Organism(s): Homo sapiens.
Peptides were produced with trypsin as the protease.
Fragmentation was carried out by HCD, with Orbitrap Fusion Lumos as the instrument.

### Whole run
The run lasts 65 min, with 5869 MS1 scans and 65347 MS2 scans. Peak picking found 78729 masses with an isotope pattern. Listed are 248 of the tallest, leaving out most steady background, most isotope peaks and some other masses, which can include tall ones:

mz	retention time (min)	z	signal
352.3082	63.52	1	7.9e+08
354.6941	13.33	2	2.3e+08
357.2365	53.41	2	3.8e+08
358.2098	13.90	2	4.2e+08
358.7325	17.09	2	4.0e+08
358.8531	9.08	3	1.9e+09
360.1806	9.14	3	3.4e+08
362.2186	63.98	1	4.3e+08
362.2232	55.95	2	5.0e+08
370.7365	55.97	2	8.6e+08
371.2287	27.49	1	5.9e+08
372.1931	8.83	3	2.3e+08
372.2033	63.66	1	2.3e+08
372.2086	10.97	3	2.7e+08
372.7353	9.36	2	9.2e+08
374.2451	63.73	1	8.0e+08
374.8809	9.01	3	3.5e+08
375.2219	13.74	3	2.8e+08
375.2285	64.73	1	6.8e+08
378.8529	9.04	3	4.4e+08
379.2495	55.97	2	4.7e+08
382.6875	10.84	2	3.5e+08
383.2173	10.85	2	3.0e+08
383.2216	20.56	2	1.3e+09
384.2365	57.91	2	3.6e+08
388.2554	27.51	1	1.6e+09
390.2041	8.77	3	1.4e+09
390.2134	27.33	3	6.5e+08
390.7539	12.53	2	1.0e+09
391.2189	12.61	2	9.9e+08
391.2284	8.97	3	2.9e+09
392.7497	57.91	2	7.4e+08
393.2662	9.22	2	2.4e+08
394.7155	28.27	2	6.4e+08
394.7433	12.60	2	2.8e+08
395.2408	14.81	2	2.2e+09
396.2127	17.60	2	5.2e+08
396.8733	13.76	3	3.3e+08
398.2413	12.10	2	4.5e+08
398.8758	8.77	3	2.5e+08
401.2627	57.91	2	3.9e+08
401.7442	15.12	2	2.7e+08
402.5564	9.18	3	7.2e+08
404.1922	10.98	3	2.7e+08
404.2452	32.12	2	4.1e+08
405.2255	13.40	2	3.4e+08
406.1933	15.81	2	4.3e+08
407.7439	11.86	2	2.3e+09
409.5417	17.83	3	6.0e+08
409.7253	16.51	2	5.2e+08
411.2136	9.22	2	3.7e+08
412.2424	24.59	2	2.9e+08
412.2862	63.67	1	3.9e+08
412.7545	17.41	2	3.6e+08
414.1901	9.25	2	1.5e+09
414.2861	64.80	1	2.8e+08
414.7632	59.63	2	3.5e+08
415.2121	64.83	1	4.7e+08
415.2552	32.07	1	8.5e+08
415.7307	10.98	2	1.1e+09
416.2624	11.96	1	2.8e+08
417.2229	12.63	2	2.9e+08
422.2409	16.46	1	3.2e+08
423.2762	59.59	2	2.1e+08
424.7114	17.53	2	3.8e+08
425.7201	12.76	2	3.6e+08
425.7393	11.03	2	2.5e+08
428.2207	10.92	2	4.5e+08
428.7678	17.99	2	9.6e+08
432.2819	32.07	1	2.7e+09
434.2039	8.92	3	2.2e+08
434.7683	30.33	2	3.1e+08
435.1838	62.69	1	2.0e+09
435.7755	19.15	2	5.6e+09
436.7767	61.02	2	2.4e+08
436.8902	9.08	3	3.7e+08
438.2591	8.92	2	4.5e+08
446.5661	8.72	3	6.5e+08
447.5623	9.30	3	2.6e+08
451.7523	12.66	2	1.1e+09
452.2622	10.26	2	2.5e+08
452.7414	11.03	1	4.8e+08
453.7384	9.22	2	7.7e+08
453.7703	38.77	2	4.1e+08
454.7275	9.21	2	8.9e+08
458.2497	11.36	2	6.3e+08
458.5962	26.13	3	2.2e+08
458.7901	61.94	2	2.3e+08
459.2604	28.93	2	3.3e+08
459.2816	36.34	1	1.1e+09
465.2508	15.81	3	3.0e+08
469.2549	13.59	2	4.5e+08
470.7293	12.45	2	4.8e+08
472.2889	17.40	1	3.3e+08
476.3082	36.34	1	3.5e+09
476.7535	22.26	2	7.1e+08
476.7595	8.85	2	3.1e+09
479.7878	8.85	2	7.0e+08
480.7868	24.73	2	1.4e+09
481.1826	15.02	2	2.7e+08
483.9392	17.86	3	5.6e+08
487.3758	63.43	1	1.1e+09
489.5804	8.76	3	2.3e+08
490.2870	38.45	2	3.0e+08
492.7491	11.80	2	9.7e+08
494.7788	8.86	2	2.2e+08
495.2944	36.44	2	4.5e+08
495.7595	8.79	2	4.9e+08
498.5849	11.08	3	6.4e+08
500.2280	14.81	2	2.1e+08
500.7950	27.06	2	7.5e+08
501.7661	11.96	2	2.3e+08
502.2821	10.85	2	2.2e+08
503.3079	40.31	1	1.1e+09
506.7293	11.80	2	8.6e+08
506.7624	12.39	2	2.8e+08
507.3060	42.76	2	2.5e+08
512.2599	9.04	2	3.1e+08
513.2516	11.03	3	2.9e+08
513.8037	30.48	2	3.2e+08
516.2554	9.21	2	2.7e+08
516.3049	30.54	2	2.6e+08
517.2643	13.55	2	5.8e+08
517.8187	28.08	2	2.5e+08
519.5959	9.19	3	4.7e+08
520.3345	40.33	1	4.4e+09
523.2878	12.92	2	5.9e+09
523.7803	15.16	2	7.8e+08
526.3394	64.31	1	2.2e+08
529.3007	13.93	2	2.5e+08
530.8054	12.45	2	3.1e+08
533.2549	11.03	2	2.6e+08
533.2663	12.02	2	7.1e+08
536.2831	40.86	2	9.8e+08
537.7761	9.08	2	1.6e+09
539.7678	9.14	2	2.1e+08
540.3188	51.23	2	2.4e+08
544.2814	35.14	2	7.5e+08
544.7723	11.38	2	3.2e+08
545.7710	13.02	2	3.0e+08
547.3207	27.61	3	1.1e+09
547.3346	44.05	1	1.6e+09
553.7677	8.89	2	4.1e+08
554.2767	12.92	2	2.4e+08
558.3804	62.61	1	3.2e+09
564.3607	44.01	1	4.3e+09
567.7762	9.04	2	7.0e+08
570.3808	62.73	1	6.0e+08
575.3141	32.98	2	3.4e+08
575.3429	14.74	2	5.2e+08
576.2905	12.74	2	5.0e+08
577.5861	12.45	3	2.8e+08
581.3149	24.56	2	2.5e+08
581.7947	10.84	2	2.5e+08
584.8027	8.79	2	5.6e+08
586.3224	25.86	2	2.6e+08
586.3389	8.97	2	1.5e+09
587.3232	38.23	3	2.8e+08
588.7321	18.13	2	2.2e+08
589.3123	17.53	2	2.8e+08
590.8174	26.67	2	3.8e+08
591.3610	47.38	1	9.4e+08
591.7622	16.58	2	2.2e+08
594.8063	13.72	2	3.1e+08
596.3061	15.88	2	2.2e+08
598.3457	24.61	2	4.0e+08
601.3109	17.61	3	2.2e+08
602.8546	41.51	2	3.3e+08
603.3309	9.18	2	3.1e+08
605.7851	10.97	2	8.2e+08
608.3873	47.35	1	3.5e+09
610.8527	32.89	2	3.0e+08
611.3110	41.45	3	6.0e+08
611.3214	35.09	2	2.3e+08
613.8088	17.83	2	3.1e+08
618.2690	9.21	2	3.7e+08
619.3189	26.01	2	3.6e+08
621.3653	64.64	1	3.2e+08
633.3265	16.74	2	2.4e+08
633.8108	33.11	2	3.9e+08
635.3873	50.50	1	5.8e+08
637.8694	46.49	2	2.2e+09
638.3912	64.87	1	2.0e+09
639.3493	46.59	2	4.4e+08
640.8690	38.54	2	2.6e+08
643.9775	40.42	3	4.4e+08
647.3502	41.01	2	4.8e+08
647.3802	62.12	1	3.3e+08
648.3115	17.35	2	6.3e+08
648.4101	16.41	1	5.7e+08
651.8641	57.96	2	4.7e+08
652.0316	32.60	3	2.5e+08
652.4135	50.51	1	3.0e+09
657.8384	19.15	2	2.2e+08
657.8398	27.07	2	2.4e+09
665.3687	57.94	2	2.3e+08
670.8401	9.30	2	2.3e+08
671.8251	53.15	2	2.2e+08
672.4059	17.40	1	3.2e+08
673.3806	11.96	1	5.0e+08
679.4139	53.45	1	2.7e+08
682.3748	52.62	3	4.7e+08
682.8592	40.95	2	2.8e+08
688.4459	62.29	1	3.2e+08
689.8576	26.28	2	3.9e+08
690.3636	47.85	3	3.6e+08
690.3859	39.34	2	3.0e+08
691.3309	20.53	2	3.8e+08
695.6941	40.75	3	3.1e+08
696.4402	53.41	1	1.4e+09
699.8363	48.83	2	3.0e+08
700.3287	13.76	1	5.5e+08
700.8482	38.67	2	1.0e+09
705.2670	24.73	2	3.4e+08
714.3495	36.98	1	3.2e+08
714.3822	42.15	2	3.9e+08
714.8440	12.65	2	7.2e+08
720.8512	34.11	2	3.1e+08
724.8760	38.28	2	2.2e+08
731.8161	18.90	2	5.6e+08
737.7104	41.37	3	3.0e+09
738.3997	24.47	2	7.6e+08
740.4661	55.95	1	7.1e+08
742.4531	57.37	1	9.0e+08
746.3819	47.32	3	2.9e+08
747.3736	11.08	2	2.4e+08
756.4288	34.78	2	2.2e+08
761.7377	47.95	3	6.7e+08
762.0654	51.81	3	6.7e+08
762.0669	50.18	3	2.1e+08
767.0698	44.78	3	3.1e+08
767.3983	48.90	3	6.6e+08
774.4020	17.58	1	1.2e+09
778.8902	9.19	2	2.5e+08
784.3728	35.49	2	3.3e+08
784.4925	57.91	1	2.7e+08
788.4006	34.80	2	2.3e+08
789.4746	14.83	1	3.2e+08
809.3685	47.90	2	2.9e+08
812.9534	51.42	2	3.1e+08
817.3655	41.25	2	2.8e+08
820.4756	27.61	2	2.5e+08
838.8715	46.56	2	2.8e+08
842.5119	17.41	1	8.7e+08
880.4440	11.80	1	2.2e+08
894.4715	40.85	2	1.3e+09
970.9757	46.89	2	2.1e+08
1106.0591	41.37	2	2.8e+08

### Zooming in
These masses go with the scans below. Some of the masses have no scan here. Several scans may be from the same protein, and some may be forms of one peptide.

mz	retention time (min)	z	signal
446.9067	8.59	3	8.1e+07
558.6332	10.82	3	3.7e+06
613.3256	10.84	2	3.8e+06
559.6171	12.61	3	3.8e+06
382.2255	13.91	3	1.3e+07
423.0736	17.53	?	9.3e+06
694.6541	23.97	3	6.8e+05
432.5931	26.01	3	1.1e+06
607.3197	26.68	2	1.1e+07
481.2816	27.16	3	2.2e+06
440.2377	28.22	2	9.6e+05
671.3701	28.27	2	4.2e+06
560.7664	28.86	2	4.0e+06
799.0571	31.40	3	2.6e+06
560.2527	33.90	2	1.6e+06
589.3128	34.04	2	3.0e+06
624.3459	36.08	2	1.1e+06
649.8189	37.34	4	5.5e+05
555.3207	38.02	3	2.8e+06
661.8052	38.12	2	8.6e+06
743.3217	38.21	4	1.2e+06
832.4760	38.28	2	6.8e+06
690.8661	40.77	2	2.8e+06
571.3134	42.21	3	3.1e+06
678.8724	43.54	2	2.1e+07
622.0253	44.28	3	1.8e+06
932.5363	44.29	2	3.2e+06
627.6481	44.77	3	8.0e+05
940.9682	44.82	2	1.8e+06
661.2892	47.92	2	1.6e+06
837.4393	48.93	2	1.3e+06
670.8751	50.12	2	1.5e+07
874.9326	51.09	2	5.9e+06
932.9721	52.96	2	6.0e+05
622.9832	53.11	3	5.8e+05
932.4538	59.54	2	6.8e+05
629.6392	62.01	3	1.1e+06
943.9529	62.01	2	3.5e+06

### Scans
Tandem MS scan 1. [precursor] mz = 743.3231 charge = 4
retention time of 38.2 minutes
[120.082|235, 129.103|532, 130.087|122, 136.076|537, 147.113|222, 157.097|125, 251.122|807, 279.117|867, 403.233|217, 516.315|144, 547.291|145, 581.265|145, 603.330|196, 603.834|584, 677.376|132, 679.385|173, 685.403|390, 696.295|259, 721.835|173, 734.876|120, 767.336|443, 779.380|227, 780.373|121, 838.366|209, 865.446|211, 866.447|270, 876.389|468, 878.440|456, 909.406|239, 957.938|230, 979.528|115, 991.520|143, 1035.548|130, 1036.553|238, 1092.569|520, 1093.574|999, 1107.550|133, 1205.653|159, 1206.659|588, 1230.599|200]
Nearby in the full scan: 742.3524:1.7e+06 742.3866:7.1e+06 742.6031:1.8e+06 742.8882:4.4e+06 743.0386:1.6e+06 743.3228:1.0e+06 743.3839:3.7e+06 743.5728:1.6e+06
Possible sequences: {"LDKELDDYREESEEYM(+15.99)AAADEYNR": "90%"}
Interpreted peaks:
136.076	immonium Y
581.265	y4
696.295	y5
767.336	y6
838.366	y7
876.389	b14 2+
909.406	y8
Probably mixed in: MFIGGLSWDTTKK [z=2] - y1 147.113, b2 279.117, y7 865.446, y9 1035.548, y10 1092.569, y11 1205.653

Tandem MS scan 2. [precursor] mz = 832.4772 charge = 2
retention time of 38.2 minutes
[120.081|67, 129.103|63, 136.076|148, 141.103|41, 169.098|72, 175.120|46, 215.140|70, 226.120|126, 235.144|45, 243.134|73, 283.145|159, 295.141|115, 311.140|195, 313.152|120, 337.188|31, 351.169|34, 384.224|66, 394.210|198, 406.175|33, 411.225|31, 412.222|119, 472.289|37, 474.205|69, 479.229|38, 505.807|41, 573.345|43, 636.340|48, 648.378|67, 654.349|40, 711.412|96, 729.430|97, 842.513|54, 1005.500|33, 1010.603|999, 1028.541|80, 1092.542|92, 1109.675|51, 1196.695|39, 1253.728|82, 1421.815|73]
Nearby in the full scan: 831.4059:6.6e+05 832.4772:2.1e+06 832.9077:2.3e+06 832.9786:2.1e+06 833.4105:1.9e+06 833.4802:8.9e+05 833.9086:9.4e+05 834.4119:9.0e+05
Possible sequences: {"IEPAGSVPALGVTPTVR": "99%"}
Interpreted peaks:
141.103	int. PA-CO
169.098	int. PA
175.120	y1
215.140	a2
226.120	int. PAG
243.134	b2
313.152	int. PAGS
411.225	b4
412.222	int. PAGSV
472.289	y4
505.807	y10 2+
636.340	b7-H2O
654.349	b7
711.412	y15 2+
729.430	y7
842.513	y8
1010.603	y10
1109.675	y11
1196.695	y12
1253.728	y13
1421.815	y15

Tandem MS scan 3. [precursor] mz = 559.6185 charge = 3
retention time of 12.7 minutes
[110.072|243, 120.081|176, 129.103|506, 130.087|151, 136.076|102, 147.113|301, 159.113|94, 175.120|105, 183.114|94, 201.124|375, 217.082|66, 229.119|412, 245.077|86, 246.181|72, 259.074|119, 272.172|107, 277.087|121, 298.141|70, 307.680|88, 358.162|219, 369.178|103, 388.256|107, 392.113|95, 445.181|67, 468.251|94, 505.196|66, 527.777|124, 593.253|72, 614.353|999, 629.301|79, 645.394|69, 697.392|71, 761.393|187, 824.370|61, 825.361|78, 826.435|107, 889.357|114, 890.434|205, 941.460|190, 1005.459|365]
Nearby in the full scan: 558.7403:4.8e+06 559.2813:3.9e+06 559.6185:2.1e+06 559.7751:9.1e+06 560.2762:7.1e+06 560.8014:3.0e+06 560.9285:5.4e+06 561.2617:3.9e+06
Possible sequences: {"SVHSFAADSEELKQK at M+1": "60%"}
Interpreted peaks:
110.072	immonium H
120.081	immonium F
129.103	y1-H2O
130.087	y1-NH3
147.113	y1
159.113	a2
629.301	b6
645.394	y5

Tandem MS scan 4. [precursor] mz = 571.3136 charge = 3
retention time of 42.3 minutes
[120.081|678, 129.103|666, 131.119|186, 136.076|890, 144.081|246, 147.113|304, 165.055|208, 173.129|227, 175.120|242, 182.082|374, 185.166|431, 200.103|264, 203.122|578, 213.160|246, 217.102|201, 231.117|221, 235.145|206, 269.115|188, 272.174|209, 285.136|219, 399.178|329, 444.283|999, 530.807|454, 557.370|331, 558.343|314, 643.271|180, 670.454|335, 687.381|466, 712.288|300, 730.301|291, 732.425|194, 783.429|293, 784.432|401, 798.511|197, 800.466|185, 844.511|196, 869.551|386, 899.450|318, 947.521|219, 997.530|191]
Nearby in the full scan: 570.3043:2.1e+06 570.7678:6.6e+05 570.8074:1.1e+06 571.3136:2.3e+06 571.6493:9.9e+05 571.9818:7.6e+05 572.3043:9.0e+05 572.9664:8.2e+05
Possible sequences: {"FHNPM(+15.99)SIAQILPSLK": "99%"}
Interpreted peaks:
120.081	immonium F
129.103	y1-H2O
147.113	y1
285.136	b2
399.178	b3
444.283	y4
557.370	y5
643.271	b5
670.454	y6
712.288	b6-H2O
730.301	b6
798.511	y7
869.551	y8

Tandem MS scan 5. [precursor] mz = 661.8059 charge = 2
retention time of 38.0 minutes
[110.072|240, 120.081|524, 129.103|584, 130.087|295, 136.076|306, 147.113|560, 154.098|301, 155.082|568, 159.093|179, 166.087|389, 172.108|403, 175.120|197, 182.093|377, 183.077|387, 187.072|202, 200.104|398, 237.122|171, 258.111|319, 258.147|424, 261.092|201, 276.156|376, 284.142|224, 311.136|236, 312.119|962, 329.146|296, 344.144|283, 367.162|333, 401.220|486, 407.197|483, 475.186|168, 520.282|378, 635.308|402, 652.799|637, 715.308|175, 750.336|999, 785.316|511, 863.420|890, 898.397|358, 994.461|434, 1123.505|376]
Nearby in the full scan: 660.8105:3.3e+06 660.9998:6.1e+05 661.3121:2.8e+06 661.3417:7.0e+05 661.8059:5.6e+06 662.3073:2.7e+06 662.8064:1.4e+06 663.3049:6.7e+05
Possible sequences: {"QAEMLDDLMEK": "99%"}
Interpreted peaks:
129.103	y1-H2O
130.087	y1-NH3
147.113	y1
172.108	a2
182.093	b2-H2O
183.077	b2-NH3
200.104	b2
258.147	y2-H2O
261.092	int. EM
276.156	y2
311.136	b3-H2O
312.119	b3-NH3
329.146	b3
344.144	int. LDD
367.162	y6-NH3 2+
407.197	y3
475.186	int. MLDD
520.282	y4
635.308	y5
652.799	prec-H2O 2+
750.336	y6
785.316	b7-H2O
863.420	y7
898.397	b8-H2O
994.461	y8
1123.505	y9

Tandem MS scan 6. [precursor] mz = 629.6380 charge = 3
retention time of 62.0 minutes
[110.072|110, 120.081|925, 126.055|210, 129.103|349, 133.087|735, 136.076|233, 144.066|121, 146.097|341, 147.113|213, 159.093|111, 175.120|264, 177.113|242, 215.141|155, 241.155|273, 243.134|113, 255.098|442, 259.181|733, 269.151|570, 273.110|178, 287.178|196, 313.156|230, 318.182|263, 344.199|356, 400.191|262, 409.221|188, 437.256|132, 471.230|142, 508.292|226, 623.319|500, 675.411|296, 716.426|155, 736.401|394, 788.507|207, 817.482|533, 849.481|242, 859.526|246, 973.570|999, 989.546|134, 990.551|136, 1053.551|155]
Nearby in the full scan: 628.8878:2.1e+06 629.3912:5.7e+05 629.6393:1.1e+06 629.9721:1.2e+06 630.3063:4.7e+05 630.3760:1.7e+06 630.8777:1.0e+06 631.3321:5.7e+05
Possible sequences: {"(+42.01)-TELETAM(+15.99)GM(+15.99)IIDVFSR": "99%"}
Interpreted peaks:
120.081	immonium F
144.066	b1
175.120	y1
255.098	b2-H2O
273.110	b2
409.221	y3
508.292	y4
623.319	y5
736.401	y6
849.481	y7
989.546	y9-CH4SO
990.551	y9-CH4SO isotope
1053.551	y9

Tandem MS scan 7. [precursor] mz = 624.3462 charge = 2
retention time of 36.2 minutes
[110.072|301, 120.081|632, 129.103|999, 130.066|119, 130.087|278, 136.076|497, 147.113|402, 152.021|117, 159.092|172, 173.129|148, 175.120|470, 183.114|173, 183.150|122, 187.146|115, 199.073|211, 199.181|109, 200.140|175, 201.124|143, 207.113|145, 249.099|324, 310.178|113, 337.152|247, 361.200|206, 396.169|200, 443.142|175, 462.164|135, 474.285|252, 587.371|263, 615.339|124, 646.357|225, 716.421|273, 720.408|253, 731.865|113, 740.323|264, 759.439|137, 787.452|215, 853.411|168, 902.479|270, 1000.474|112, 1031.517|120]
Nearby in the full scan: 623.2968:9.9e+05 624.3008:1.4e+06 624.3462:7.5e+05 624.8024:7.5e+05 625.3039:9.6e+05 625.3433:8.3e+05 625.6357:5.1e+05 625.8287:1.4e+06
Possible sequences: {"QPQAIITWYK": "60%"}
Interpreted peaks:
129.103	y1-H2O
130.087	y1-NH3
136.076	immonium Y
147.113	y1
159.092	immonium W
310.178	y2
337.152	b3-NH3
615.339	prec-H2O 2+
Probably mixed in: ESEDAELLWR [z=2] - y1 175.120, y2 361.200, y3 474.285, y6 787.452, y7 902.479, y8 1031.517

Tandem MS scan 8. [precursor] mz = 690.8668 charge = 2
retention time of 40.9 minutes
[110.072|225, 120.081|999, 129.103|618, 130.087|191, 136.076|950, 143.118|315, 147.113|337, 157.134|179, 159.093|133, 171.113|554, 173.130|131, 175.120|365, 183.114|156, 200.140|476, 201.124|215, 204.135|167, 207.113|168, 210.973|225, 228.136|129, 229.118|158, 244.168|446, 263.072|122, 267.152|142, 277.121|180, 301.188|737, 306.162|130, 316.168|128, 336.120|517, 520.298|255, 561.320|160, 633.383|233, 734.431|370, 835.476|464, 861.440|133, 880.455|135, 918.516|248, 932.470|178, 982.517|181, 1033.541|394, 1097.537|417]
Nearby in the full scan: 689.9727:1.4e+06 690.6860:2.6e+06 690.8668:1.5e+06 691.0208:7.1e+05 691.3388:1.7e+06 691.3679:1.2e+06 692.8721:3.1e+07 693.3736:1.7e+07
Possible sequences: {"VALDM(+15.99)TTLTIMR": "99%"}
Interpreted peaks:
143.118	a2
171.113	b2
175.120	y1
306.162	y2
520.298	y4
633.383	y5
734.431	y6
835.476	y7
861.440	b8
918.516	y8-CH4SO
982.517	y8
1033.541	y9-CH4SO
1097.537	y9

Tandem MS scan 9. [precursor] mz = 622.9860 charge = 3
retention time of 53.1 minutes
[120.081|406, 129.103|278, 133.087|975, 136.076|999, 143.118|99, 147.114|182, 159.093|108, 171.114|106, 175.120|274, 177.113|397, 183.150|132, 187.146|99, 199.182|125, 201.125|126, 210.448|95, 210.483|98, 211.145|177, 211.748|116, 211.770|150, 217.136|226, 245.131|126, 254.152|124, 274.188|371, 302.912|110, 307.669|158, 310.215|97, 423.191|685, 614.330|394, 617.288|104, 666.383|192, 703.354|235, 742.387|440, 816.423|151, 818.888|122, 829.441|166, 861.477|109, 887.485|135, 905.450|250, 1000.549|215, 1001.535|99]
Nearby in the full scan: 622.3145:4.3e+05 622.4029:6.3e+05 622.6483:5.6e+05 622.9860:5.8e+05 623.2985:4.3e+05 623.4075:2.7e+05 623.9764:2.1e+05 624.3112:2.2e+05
Possible sequences: {"QDPLVLYMYGAPQDVR at M+2": "90%"}
Interpreted peaks:
136.076	immonium Y
175.120	y1
274.188	y2
307.669	y5 2+
310.215	int. PLV
614.330	y5
666.383	b6
742.387	y7
829.441	b7
905.450	y8

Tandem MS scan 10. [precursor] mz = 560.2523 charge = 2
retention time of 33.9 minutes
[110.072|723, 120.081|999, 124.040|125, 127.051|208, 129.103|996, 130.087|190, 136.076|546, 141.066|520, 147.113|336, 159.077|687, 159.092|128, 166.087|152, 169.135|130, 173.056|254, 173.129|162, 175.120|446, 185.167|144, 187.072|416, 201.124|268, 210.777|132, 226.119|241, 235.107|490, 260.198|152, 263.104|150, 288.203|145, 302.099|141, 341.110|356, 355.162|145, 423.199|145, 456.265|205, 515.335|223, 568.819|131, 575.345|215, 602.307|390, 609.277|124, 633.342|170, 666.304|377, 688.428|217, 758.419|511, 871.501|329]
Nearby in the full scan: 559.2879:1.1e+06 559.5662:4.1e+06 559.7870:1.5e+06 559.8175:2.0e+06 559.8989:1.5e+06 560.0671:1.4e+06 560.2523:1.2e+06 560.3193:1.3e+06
Possible sequences: {"(-17.03)-QGGDLGWM(+15.99)TR": "99%"}
Interpreted peaks:
141.066	a2
159.092	immonium W
175.120	y1
341.110	b4
423.199	y3
602.307	y5-CH4SO
609.277	y4
666.304	y5

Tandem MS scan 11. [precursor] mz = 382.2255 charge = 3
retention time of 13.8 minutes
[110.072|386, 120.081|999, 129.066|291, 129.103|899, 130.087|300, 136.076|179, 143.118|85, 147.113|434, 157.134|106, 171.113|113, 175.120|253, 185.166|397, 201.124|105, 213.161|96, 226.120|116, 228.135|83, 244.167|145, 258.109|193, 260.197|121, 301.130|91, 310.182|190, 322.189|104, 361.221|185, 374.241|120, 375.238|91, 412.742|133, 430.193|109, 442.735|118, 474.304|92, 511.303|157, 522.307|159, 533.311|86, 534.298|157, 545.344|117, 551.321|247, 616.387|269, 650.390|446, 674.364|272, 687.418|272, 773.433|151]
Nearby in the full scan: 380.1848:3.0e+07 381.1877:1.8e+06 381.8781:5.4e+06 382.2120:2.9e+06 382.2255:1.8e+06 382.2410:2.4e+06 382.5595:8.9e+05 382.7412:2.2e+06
Possible sequences: {"DKDAVDKLLK": "90%"}
Interpreted peaks:
129.103	y1-H2O
130.087	y1-NH3
147.113	y1
226.120	b2-H2O
260.197	y2
430.193	b4
Probably mixed in: IGAEVYHNLK [z=3] - b2 171.113, y3 374.241, y4 511.303, y5 674.364, y6 773.433

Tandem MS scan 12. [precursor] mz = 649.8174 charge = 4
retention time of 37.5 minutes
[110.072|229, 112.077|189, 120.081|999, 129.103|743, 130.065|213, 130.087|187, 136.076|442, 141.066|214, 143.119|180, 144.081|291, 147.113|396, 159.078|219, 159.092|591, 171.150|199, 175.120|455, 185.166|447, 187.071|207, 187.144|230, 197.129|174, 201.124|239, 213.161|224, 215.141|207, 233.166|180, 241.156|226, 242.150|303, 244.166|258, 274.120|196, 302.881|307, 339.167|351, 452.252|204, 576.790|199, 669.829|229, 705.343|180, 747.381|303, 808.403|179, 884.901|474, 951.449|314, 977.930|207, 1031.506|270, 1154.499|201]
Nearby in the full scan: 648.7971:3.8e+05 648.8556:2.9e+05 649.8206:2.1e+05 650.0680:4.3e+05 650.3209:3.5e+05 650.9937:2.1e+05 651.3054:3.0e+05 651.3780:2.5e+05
Possible sequences: {"VLQLTSWDEDAWASKDTEAM(+15.99)KR": "90%"}
Interpreted peaks:
159.092	immonium W
175.120	y1
185.166	a2
213.161	b2
576.790	y10 2+
669.829	y11 2+
705.343	y12 2+
884.901	y15 2+
977.930	y16 2+

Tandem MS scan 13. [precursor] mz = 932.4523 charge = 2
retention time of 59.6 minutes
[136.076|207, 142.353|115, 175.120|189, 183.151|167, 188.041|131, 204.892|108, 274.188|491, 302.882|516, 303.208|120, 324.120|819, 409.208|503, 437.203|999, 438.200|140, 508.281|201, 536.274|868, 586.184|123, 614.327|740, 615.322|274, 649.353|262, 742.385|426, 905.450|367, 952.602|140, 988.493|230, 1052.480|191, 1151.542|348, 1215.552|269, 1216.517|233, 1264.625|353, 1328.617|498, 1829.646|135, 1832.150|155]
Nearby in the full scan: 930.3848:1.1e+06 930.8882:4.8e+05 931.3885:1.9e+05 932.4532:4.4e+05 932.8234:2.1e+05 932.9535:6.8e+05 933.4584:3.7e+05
Possible sequences: {"(-17.03)-QDPLVLYM(+15.99)YGAPQDVR": "99%"}
Interpreted peaks:
136.076	immonium Y
175.120	y1
274.188	y2
324.120	b3
409.208	a4
437.203	b4
508.281	a5
536.274	b5
614.327	y5
649.353	b6
742.385	y7
905.450	y8
988.493	y9-CH4SO
1052.480	y9
1215.552	y10

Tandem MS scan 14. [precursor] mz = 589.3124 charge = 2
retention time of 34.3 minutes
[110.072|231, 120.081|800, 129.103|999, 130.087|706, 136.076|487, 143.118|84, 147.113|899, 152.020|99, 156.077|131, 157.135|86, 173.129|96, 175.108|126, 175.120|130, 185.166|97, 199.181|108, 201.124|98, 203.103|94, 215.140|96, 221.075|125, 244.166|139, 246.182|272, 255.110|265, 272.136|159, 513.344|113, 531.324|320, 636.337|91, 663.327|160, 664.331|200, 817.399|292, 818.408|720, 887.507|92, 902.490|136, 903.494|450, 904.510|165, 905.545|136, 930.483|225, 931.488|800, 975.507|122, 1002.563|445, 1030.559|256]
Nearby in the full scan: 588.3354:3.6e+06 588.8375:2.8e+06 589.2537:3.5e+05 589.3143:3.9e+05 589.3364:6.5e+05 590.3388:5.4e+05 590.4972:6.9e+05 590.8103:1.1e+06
Possible sequences: {"TTDMILNEIK": "60%"}
Interpreted peaks:
129.103	y1-H2O
130.087	y1-NH3
147.113	y1
175.108	a2
203.103	b2
975.507	y8

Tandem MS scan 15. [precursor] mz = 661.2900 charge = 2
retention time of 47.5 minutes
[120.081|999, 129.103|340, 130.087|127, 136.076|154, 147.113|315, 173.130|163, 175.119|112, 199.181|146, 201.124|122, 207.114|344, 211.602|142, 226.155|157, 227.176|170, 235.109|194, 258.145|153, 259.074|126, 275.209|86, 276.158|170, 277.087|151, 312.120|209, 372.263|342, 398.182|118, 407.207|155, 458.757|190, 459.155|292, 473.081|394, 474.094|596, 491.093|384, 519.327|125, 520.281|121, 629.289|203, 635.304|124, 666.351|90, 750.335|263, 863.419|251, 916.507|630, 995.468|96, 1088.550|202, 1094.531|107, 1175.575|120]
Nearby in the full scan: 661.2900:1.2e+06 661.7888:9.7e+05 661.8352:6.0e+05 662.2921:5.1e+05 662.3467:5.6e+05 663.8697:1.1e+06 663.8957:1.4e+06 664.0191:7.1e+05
Compared with scan 5, this peptide measures about 1.03 Da lighter. Shared peaks include that scan's y1, y2, y4, y5, y6 and y7.
Possible sequences: {"(-17.03)-QAEM(+15.99)LDDLMEK": "99%"}
Interpreted peaks:
129.103	y1-H2O
130.087	y1-NH3
147.113	y1
258.145	y2-H2O
276.158	y2
312.120	b3
459.155	b4
520.281	y4
629.289	prec-CH4SO 2+
635.304	y5
750.335	y6
863.419	y7

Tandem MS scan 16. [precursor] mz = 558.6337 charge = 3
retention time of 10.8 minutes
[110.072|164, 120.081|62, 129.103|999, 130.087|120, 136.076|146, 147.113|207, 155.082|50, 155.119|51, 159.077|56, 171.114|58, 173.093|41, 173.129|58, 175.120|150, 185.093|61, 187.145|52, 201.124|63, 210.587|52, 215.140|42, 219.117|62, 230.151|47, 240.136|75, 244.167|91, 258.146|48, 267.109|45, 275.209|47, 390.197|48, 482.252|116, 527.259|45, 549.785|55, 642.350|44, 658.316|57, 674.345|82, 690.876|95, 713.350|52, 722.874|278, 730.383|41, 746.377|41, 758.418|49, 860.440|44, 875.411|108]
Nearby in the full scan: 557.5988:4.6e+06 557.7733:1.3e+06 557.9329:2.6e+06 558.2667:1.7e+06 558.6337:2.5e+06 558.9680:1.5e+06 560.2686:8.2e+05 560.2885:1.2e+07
Possible sequences: {"KTPPTM(+15.99)EEILKNEK": "90%"}
Interpreted peaks:
129.103	y1-H2O
130.087	y1-NH3
147.113	y1
230.151	b2
258.146	y2-H2O
390.197	y3
482.252	y12 3+
642.350	y11-CH4SO 2+
674.345	y11 2+
690.876	b12-H2O 2+
722.874	y12 2+

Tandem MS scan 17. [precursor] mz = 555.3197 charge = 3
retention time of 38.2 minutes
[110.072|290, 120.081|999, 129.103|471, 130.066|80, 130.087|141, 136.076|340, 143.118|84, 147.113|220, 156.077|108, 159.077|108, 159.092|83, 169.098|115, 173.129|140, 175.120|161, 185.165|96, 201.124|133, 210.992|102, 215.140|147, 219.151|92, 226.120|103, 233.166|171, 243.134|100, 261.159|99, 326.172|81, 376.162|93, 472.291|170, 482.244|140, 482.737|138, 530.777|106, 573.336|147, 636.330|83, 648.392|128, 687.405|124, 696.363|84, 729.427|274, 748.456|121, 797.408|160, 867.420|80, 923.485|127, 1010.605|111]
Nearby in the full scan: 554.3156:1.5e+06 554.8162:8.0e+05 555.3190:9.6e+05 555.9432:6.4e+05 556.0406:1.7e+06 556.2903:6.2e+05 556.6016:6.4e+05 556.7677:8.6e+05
The same neutral mass as scan 2, at another charge and at about the same time. Shared peaks include that scan's b2, y1, y4, y7 and y10.
Possible sequences: {"IEPAGSVPALGVTPTVR": "90%"}
Interpreted peaks:
175.120	y1
215.140	a2
243.134	b2
472.291	y4
573.336	y5
636.330	b7-H2O
729.427	y7
1010.605	y10

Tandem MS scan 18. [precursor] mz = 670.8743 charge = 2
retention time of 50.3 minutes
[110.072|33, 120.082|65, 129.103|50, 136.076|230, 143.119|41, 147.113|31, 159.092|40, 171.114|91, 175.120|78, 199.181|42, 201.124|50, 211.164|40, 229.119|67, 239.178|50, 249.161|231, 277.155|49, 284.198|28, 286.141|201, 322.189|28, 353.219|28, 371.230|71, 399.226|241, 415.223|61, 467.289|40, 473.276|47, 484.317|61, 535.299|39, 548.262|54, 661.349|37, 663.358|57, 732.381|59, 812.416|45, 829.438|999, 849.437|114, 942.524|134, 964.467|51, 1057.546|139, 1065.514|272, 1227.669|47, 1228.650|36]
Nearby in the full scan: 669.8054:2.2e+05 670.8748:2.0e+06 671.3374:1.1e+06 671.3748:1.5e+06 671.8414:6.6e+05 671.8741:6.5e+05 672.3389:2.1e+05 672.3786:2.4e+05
Possible sequences: {"IGLDLPALNMQR": "99%"}
Interpreted peaks:
143.119	a2
171.114	b2
175.120	y1
201.124	int. LD-CO
229.119	int. LD
284.198	b3
286.141	int. GLD
371.230	a4
399.226	b4
415.223	y7 2+
548.262	y4
661.349	y5
732.381	y6
812.416	y7-NH3
829.438	y7
942.524	y8
1057.546	y9

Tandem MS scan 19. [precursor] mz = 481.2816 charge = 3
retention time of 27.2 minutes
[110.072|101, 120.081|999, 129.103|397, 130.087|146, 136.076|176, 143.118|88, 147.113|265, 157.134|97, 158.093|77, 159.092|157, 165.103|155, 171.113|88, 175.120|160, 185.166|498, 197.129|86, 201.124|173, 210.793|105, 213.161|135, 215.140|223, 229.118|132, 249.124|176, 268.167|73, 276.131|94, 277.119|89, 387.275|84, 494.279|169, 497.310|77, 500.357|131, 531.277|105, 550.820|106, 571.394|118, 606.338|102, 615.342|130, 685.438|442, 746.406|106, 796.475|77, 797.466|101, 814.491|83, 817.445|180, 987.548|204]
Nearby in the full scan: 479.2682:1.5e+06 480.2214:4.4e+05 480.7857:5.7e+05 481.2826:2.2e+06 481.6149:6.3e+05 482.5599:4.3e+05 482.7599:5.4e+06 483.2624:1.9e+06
Possible sequences: {"DLLLGLALPYPEK": "99%"}
Interpreted peaks:
129.103	y1-H2O
130.087	y1-NH3
136.076	immonium Y
147.113	y1
201.124	a2
229.118	b2
494.279	y9 2+
550.820	y10 2+
746.406	y6
817.445	y7
987.548	y9

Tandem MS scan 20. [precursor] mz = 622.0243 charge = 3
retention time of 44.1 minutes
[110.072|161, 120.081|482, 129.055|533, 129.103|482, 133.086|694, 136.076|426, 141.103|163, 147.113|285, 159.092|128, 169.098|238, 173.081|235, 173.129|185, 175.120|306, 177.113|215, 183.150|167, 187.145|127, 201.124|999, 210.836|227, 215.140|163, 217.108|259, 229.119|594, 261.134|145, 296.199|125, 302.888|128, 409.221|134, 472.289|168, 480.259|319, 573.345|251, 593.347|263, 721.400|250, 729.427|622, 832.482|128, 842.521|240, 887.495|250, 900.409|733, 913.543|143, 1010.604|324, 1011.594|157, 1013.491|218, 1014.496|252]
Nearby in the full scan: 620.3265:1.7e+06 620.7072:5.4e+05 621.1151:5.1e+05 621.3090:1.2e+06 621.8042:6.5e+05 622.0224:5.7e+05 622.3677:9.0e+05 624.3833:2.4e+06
Relative to scan 2, this peptide measures about 200.11 Da heavier. Recurring here: that scan's y1, y4, y7, y8 and y10.
Possible sequences: {"VTIEPAGSVPALGVTPTVR": "90%"}
Interpreted peaks:
173.129	a2
175.120	y1
201.124	b2
296.199	b3-H2O
472.289	y4
573.345	y5
729.427	y7
832.482	y17 2+
842.521	y8
913.543	y9
1010.604	y10

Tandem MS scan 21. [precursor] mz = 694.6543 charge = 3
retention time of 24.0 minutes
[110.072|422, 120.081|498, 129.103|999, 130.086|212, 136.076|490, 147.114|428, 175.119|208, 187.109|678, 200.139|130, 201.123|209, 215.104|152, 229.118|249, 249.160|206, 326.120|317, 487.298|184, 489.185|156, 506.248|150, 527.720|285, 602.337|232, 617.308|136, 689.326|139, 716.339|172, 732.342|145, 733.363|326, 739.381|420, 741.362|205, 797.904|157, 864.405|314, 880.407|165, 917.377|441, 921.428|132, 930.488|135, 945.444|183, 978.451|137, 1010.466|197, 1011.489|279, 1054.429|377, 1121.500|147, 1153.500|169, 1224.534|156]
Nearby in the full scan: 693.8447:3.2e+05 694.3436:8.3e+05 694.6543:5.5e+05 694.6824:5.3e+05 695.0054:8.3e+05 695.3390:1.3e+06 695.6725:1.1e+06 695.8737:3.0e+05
Possible sequences: {"EREMVATQQEM(+15.99)MDAQLR": "80%", "EREM(+15.99)VATQQEMMDAQLR": "10%"}
The site of the modification is ambiguous.
Interpreted peaks for the first candidate:
175.119	y1
487.298	y4
716.339	b6
733.363	y6
880.407	y7
945.444	b8

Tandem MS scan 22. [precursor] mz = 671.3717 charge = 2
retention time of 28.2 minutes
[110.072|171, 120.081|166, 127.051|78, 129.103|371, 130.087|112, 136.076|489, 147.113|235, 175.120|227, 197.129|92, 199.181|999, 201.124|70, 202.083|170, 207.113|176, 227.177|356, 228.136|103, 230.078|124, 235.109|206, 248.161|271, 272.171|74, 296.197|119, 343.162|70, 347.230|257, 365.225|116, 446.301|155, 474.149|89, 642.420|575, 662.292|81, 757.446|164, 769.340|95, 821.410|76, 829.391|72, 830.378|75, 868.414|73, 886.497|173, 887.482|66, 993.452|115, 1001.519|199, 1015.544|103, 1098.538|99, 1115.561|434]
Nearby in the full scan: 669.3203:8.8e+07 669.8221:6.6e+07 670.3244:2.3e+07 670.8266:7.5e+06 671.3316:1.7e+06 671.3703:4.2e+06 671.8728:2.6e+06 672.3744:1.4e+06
Possible sequences: {"LLNDEDPVVVTK": "99%"}
Interpreted peaks:
129.103	y1-H2O
130.087	y1-NH3
147.113	y1
197.129	int. PV
199.181	a2
201.124	int. VT
202.083	int. ND-CO
227.177	b2
228.136	int. LN
230.078	int. ND
248.161	y2
296.197	int. PVV
343.162	int. LND
347.230	y3
446.301	y4
474.149	int. NDED
642.420	y6
757.446	y7
886.497	y8
1001.519	y9
1098.538	y10-NH3
1115.561	y10

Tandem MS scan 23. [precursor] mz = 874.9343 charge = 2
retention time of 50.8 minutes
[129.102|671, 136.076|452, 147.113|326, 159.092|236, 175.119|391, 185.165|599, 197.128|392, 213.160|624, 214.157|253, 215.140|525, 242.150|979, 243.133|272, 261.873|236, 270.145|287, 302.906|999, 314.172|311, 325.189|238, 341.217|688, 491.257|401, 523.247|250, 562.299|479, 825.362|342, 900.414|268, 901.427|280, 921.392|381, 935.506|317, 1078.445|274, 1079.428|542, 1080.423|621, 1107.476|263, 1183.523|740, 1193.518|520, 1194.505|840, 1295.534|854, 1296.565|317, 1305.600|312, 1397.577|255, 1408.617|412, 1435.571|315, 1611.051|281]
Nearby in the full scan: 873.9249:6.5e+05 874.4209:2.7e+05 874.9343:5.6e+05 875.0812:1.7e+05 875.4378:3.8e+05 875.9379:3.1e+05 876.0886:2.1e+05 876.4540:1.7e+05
Possible sequences: {"VLQLTSWDEDAWASK": "99%"}
Interpreted peaks:
129.102	y1-H2O
147.113	y1
159.092	immonium W
185.165	a2
213.160	b2
341.217	b3
491.257	y4
562.299	y5
921.392	y8
1107.476	y9
1194.505	y10
1295.534	y11
1408.617	y12

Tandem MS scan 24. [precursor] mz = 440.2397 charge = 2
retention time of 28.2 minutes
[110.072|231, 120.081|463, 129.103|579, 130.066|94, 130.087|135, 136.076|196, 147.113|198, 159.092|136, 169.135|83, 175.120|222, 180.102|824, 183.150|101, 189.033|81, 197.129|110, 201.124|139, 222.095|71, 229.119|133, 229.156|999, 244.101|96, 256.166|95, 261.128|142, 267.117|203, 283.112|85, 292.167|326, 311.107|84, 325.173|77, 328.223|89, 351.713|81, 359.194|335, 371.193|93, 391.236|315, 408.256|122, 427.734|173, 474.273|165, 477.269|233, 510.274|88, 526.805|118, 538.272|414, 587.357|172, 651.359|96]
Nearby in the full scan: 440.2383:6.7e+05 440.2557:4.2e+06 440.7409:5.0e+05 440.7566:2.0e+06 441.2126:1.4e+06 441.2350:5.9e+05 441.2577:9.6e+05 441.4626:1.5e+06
Possible sequences: {"MYLLPDK": "90%"}
Interpreted peaks:
129.103	y1-H2O
130.087	y1-NH3
136.076	immonium Y
147.113	y1
267.117	a2
359.194	y3

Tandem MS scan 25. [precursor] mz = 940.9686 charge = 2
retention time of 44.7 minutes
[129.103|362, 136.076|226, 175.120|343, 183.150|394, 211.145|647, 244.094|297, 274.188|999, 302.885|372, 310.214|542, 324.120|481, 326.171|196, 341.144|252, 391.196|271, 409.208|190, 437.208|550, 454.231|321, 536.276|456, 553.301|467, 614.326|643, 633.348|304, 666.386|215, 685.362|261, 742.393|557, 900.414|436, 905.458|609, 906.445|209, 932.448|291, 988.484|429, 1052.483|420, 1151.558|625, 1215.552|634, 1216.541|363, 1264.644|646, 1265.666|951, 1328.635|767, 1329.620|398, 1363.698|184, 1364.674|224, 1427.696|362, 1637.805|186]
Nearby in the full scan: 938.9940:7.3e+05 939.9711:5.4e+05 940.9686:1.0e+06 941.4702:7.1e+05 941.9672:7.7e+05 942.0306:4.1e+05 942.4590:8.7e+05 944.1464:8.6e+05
Compared with scan 13, this peptide measures about 17.03 Da heavier. Recurring here: scan 13's y1, y2, y5, y7, y8, y9 and y10. Moved by the same mass: scan 13's b3 to 341.144, b4 to 454.231, b5 to 553.301, b6 to 666.386.
Possible sequences: {"QDPLVLYM(+15.99)YGAPQDVR": "99%"}
Interpreted peaks:
136.076	immonium Y
175.120	y1
183.150	int. PL-CO
211.145	int. PL
244.094	b2
274.188	y2
310.214	int. PLV
324.120	b3-NH3
326.171	int. DPL
341.144	b3
437.208	b4-NH3
454.231	b4
536.276	b5-NH3
553.301	b5
614.326	y5
666.386	b6
685.362	y6
742.393	y7
905.458	y8
932.448	prec-NH3 2+
988.484	y9-CH4SO
1052.483	y9
1151.558	y10-CH4SO
1215.552	y10
1264.644	y11-CH4SO
1328.635	y11
1363.698	y12-CH4SO
1364.674	b12
1427.696	y12

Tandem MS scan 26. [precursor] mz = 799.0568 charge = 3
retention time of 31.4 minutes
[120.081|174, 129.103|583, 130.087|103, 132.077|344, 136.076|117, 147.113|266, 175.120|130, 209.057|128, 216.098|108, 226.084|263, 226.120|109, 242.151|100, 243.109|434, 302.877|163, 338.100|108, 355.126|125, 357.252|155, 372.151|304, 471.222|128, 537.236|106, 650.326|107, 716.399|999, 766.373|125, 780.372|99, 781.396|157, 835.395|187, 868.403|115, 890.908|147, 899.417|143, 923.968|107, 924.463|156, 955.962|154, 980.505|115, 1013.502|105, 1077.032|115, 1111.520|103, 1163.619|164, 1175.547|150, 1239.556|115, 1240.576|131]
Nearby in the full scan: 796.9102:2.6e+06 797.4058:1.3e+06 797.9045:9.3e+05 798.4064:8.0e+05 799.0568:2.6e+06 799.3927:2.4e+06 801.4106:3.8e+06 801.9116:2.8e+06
Possible sequences: {"NQELLQSQLTEKDSMIENM(+15.99)K": "98%"}
Interpreted peaks:
129.103	y1-H2O
130.087	y1-NH3
147.113	y1
226.084	b2-NH3
243.109	b2
355.126	b3-NH3
372.151	b3
537.236	y4
650.326	y5
835.395	y14 2+
868.403	y7
890.908	y15-NH3 2+
899.417	y15 2+
923.968	y16-CH4SO 2+
924.463	y16-CH4SO 2+ isotope
955.962	y16 2+
1077.032	y18 2+
1111.520	y9
1240.576	y10

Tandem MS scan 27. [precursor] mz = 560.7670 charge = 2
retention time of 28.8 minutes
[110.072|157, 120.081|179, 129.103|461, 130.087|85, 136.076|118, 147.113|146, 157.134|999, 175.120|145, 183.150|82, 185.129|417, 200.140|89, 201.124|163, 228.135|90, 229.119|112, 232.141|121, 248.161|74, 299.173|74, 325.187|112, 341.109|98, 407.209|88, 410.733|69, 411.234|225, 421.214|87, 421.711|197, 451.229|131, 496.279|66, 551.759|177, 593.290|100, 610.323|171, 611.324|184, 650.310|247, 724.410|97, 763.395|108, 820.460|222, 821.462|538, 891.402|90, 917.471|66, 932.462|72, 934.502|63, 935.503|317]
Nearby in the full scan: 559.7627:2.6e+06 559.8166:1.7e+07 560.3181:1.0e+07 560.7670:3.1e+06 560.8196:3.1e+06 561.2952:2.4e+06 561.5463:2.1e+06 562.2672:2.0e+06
Possible sequences: {"QGGDLGWMTR": "90%"}
Interpreted peaks:
175.120	y1
341.109	b4-NH3
407.209	y3
551.759	prec-H2O 2+
593.290	y4
650.310	y5
763.395	y6

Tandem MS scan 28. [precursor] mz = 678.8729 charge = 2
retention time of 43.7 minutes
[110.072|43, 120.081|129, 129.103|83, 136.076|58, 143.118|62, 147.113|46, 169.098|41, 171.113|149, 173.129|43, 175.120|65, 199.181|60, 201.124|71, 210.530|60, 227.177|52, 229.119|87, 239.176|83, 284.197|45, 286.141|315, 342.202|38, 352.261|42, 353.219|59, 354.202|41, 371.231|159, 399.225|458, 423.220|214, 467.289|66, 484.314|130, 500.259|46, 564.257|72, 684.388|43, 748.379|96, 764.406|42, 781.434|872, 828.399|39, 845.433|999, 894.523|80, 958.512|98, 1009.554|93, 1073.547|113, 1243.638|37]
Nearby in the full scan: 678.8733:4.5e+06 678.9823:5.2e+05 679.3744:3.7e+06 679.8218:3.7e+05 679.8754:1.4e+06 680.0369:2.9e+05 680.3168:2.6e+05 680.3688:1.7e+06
Against scan 18, the neutral mass is about 16.00 Da heavier. The peaks in common include that scan's b2, b3, b4 and y1. Shifted by that mass, divided by the ion's charge: scan 18's y4 to 564.257, y6 to 748.379, y7 to 845.433, y7 2+ to 423.220, y8 to 958.512.
Possible sequences: {"IGLDLPALNM(+15.99)QR": "99%"}
Interpreted peaks:
143.118	a2
169.098	int. PA
171.113	b2
175.120	y1
201.124	int. LD-CO
229.119	int. LD
284.197	b3
286.141	int. GLD
342.202	int. LDL
371.231	a4
399.225	b4
423.220	y7 2+
500.259	y4-CH4SO
564.257	y4
748.379	y6
781.434	y7-CH4SO
828.399	y7-NH3
845.433	y7
894.523	y8-CH4SO
958.512	y8
1073.547	y9

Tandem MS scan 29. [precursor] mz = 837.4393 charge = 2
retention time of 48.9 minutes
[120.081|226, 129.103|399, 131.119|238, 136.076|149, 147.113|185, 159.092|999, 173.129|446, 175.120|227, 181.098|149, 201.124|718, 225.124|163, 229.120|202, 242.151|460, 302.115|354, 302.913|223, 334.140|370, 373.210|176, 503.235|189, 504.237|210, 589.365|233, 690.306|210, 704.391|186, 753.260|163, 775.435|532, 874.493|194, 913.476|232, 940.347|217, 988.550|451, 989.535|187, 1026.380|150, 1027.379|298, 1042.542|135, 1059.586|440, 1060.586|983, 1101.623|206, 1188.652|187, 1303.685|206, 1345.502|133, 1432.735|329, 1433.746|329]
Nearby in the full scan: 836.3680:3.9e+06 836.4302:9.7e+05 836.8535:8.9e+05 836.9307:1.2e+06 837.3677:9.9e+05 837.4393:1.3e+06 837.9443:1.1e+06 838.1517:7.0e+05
Possible sequences: {"LQEDSLNVADLTSLR": "99%"}
Interpreted peaks:
175.120	y1
225.124	b2-NH3
242.151	b2
589.365	y5
704.391	y6
775.435	y7
874.493	y8
988.550	y9
1101.623	y10
1188.652	y11
1303.685	y12
1432.735	y13
1433.746	y13 isotope

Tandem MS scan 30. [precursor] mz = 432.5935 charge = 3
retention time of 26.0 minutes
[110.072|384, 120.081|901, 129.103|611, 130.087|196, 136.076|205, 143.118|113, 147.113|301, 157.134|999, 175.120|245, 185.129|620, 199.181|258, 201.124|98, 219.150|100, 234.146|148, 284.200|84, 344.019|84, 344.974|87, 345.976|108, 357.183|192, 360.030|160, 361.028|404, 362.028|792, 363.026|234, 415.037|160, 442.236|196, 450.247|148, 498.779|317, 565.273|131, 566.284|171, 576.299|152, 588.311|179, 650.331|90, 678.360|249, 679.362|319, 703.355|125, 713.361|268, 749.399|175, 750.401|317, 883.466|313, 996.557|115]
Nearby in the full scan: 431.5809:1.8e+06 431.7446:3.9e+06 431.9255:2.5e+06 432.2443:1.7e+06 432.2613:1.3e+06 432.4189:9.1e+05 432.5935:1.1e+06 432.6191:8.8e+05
Possible sequences: {"AVSSPDRILPLK": "60%"}
Interpreted peaks:
129.103	y1-H2O
130.087	y1-NH3
143.118	a2
147.113	y1
357.183	b7 2+
442.236	b5
713.361	b7

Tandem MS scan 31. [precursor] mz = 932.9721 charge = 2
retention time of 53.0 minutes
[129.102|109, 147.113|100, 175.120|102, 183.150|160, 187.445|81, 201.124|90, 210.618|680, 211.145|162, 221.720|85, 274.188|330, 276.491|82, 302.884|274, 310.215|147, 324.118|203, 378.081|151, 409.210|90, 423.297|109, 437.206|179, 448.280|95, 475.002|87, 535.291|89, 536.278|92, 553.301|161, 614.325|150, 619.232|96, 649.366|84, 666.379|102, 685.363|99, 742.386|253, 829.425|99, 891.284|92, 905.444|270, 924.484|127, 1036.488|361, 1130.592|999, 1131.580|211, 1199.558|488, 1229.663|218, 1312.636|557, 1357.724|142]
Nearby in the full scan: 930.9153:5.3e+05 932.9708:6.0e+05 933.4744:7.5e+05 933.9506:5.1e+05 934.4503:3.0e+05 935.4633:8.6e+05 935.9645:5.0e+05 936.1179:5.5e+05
Compared with scan 25, the neutral mass is about 15.99 Da lighter. Recurring here: scan 25's b5, b6, y1, y2, y5, y6, y7 and y8. Moved by the same mass: that scan's y9 to 1036.488, y10 to 1199.558, y11 to 1312.636.
Possible sequences: {"QDPLVLYMYGAPQDVR": "99%"}
Interpreted peaks:
175.120	y1
183.150	int. PL-CO
211.145	int. PL
274.188	y2
310.215	int. PLV
324.118	b3-NH3
423.297	int. PLVL
437.206	b4-NH3
535.291	b5-H2O
536.278	b5-NH3
553.301	b5
614.325	y5
666.379	b6
685.363	y6
742.386	y7
905.444	y8
1036.488	y9
1199.558	y10
1312.636	y11

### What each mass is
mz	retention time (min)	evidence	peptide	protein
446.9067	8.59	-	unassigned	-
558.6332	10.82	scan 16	KTPPTM(+15.99)EEILKNEK	NDUFAF2
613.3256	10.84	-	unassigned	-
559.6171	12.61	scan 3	SVHSFAADSEELKQK at M+1 (uncertain)	FGD4, if the peptide is right
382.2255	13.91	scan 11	DKDAVDKLLK	S100P
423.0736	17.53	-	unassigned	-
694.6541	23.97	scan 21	EREMVATQQEM(+15.99)MDAQLR (site uncertain)	NDUFB7
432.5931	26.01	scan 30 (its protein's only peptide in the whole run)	AVSSPDRILPLK (uncertain)	BTN2A1, if the peptide is right (rests on one peptide)
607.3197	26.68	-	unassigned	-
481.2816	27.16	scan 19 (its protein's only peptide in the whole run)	DLLLGLALPYPEK	DRAXIN (rests on one peptide)
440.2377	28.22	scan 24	MYLLPDK	ESYT2
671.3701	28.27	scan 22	LLNDEDPVVVTK	JUP
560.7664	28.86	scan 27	QGGDLGWMTR	PIN4
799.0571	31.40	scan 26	NQELLQSQLTEKDSMIENM(+15.99)K	USO1
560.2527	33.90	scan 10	(-17.03)-QGGDLGWM(+15.99)TR	PIN4
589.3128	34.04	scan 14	TTDMILNEIK (uncertain)	CBLIF, if the peptide is right
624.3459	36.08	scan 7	QPQAIITWYK (uncertain)	HSPG2, if the peptide is right
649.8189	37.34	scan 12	VLQLTSWDEDAWASKDTEAM(+15.99)KR	VCL
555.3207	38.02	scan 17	IEPAGSVPALGVTPTVR	HSPG2
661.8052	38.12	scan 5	QAEMLDDLMEK	AK2
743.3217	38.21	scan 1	LDKELDDYREESEEYM(+15.99)AAADEYNR	OCLN
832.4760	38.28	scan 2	IEPAGSVPALGVTPTVR	HSPG2
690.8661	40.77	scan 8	VALDM(+15.99)TTLTIMR	PSMC6
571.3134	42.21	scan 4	FHNPM(+15.99)SIAQILPSLK	CBLIF
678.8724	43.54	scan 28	IGLDLPALNM(+15.99)QR	MPO
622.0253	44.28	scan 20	VTIEPAGSVPALGVTPTVR	HSPG2
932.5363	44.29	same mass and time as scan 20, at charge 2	VTIEPAGSVPALGVTPTVR	HSPG2
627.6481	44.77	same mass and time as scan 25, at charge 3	QDPLVLYM(+15.99)YGAPQDVR	FGD4
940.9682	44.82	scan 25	QDPLVLYM(+15.99)YGAPQDVR	FGD4
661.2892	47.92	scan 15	(-17.03)-QAEM(+15.99)LDDLMEK	AK2
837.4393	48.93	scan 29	LQEDSLNVADLTSLR	PSME2
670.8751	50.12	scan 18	IGLDLPALNMQR	MPO
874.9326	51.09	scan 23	VLQLTSWDEDAWASK	VCL
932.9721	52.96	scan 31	QDPLVLYMYGAPQDVR	FGD4
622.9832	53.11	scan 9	QDPLVLYMYGAPQDVR at M+2	FGD4
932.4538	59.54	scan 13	(-17.03)-QDPLVLYM(+15.99)YGAPQDVR	FGD4
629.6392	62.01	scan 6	(+42.01)-TELETAM(+15.99)GM(+15.99)IIDVFSR	S100P
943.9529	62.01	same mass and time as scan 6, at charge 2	(+42.01)-TELETAM(+15.99)GM(+15.99)IIDVFSR	S100P

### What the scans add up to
- Scans 2, 17 and 20: 2 peptides of Basement membrane-specific heparan sulfate proteoglycan core protein (HSPG2, P98160). These scans cover residues 2422-2440 of its 4391 residues. Scan 7 may belong here too.
- Scans 6 and 11: 2 peptides of Protein S100-P (S100P, P25815). These scans cover residues 2-17 and 50-59 of its 95 residues.
- Scans 12 and 23: 2 peptides of Vinculin (VCL, P18206). These scans cover residues 247-268 of its 1134 residues.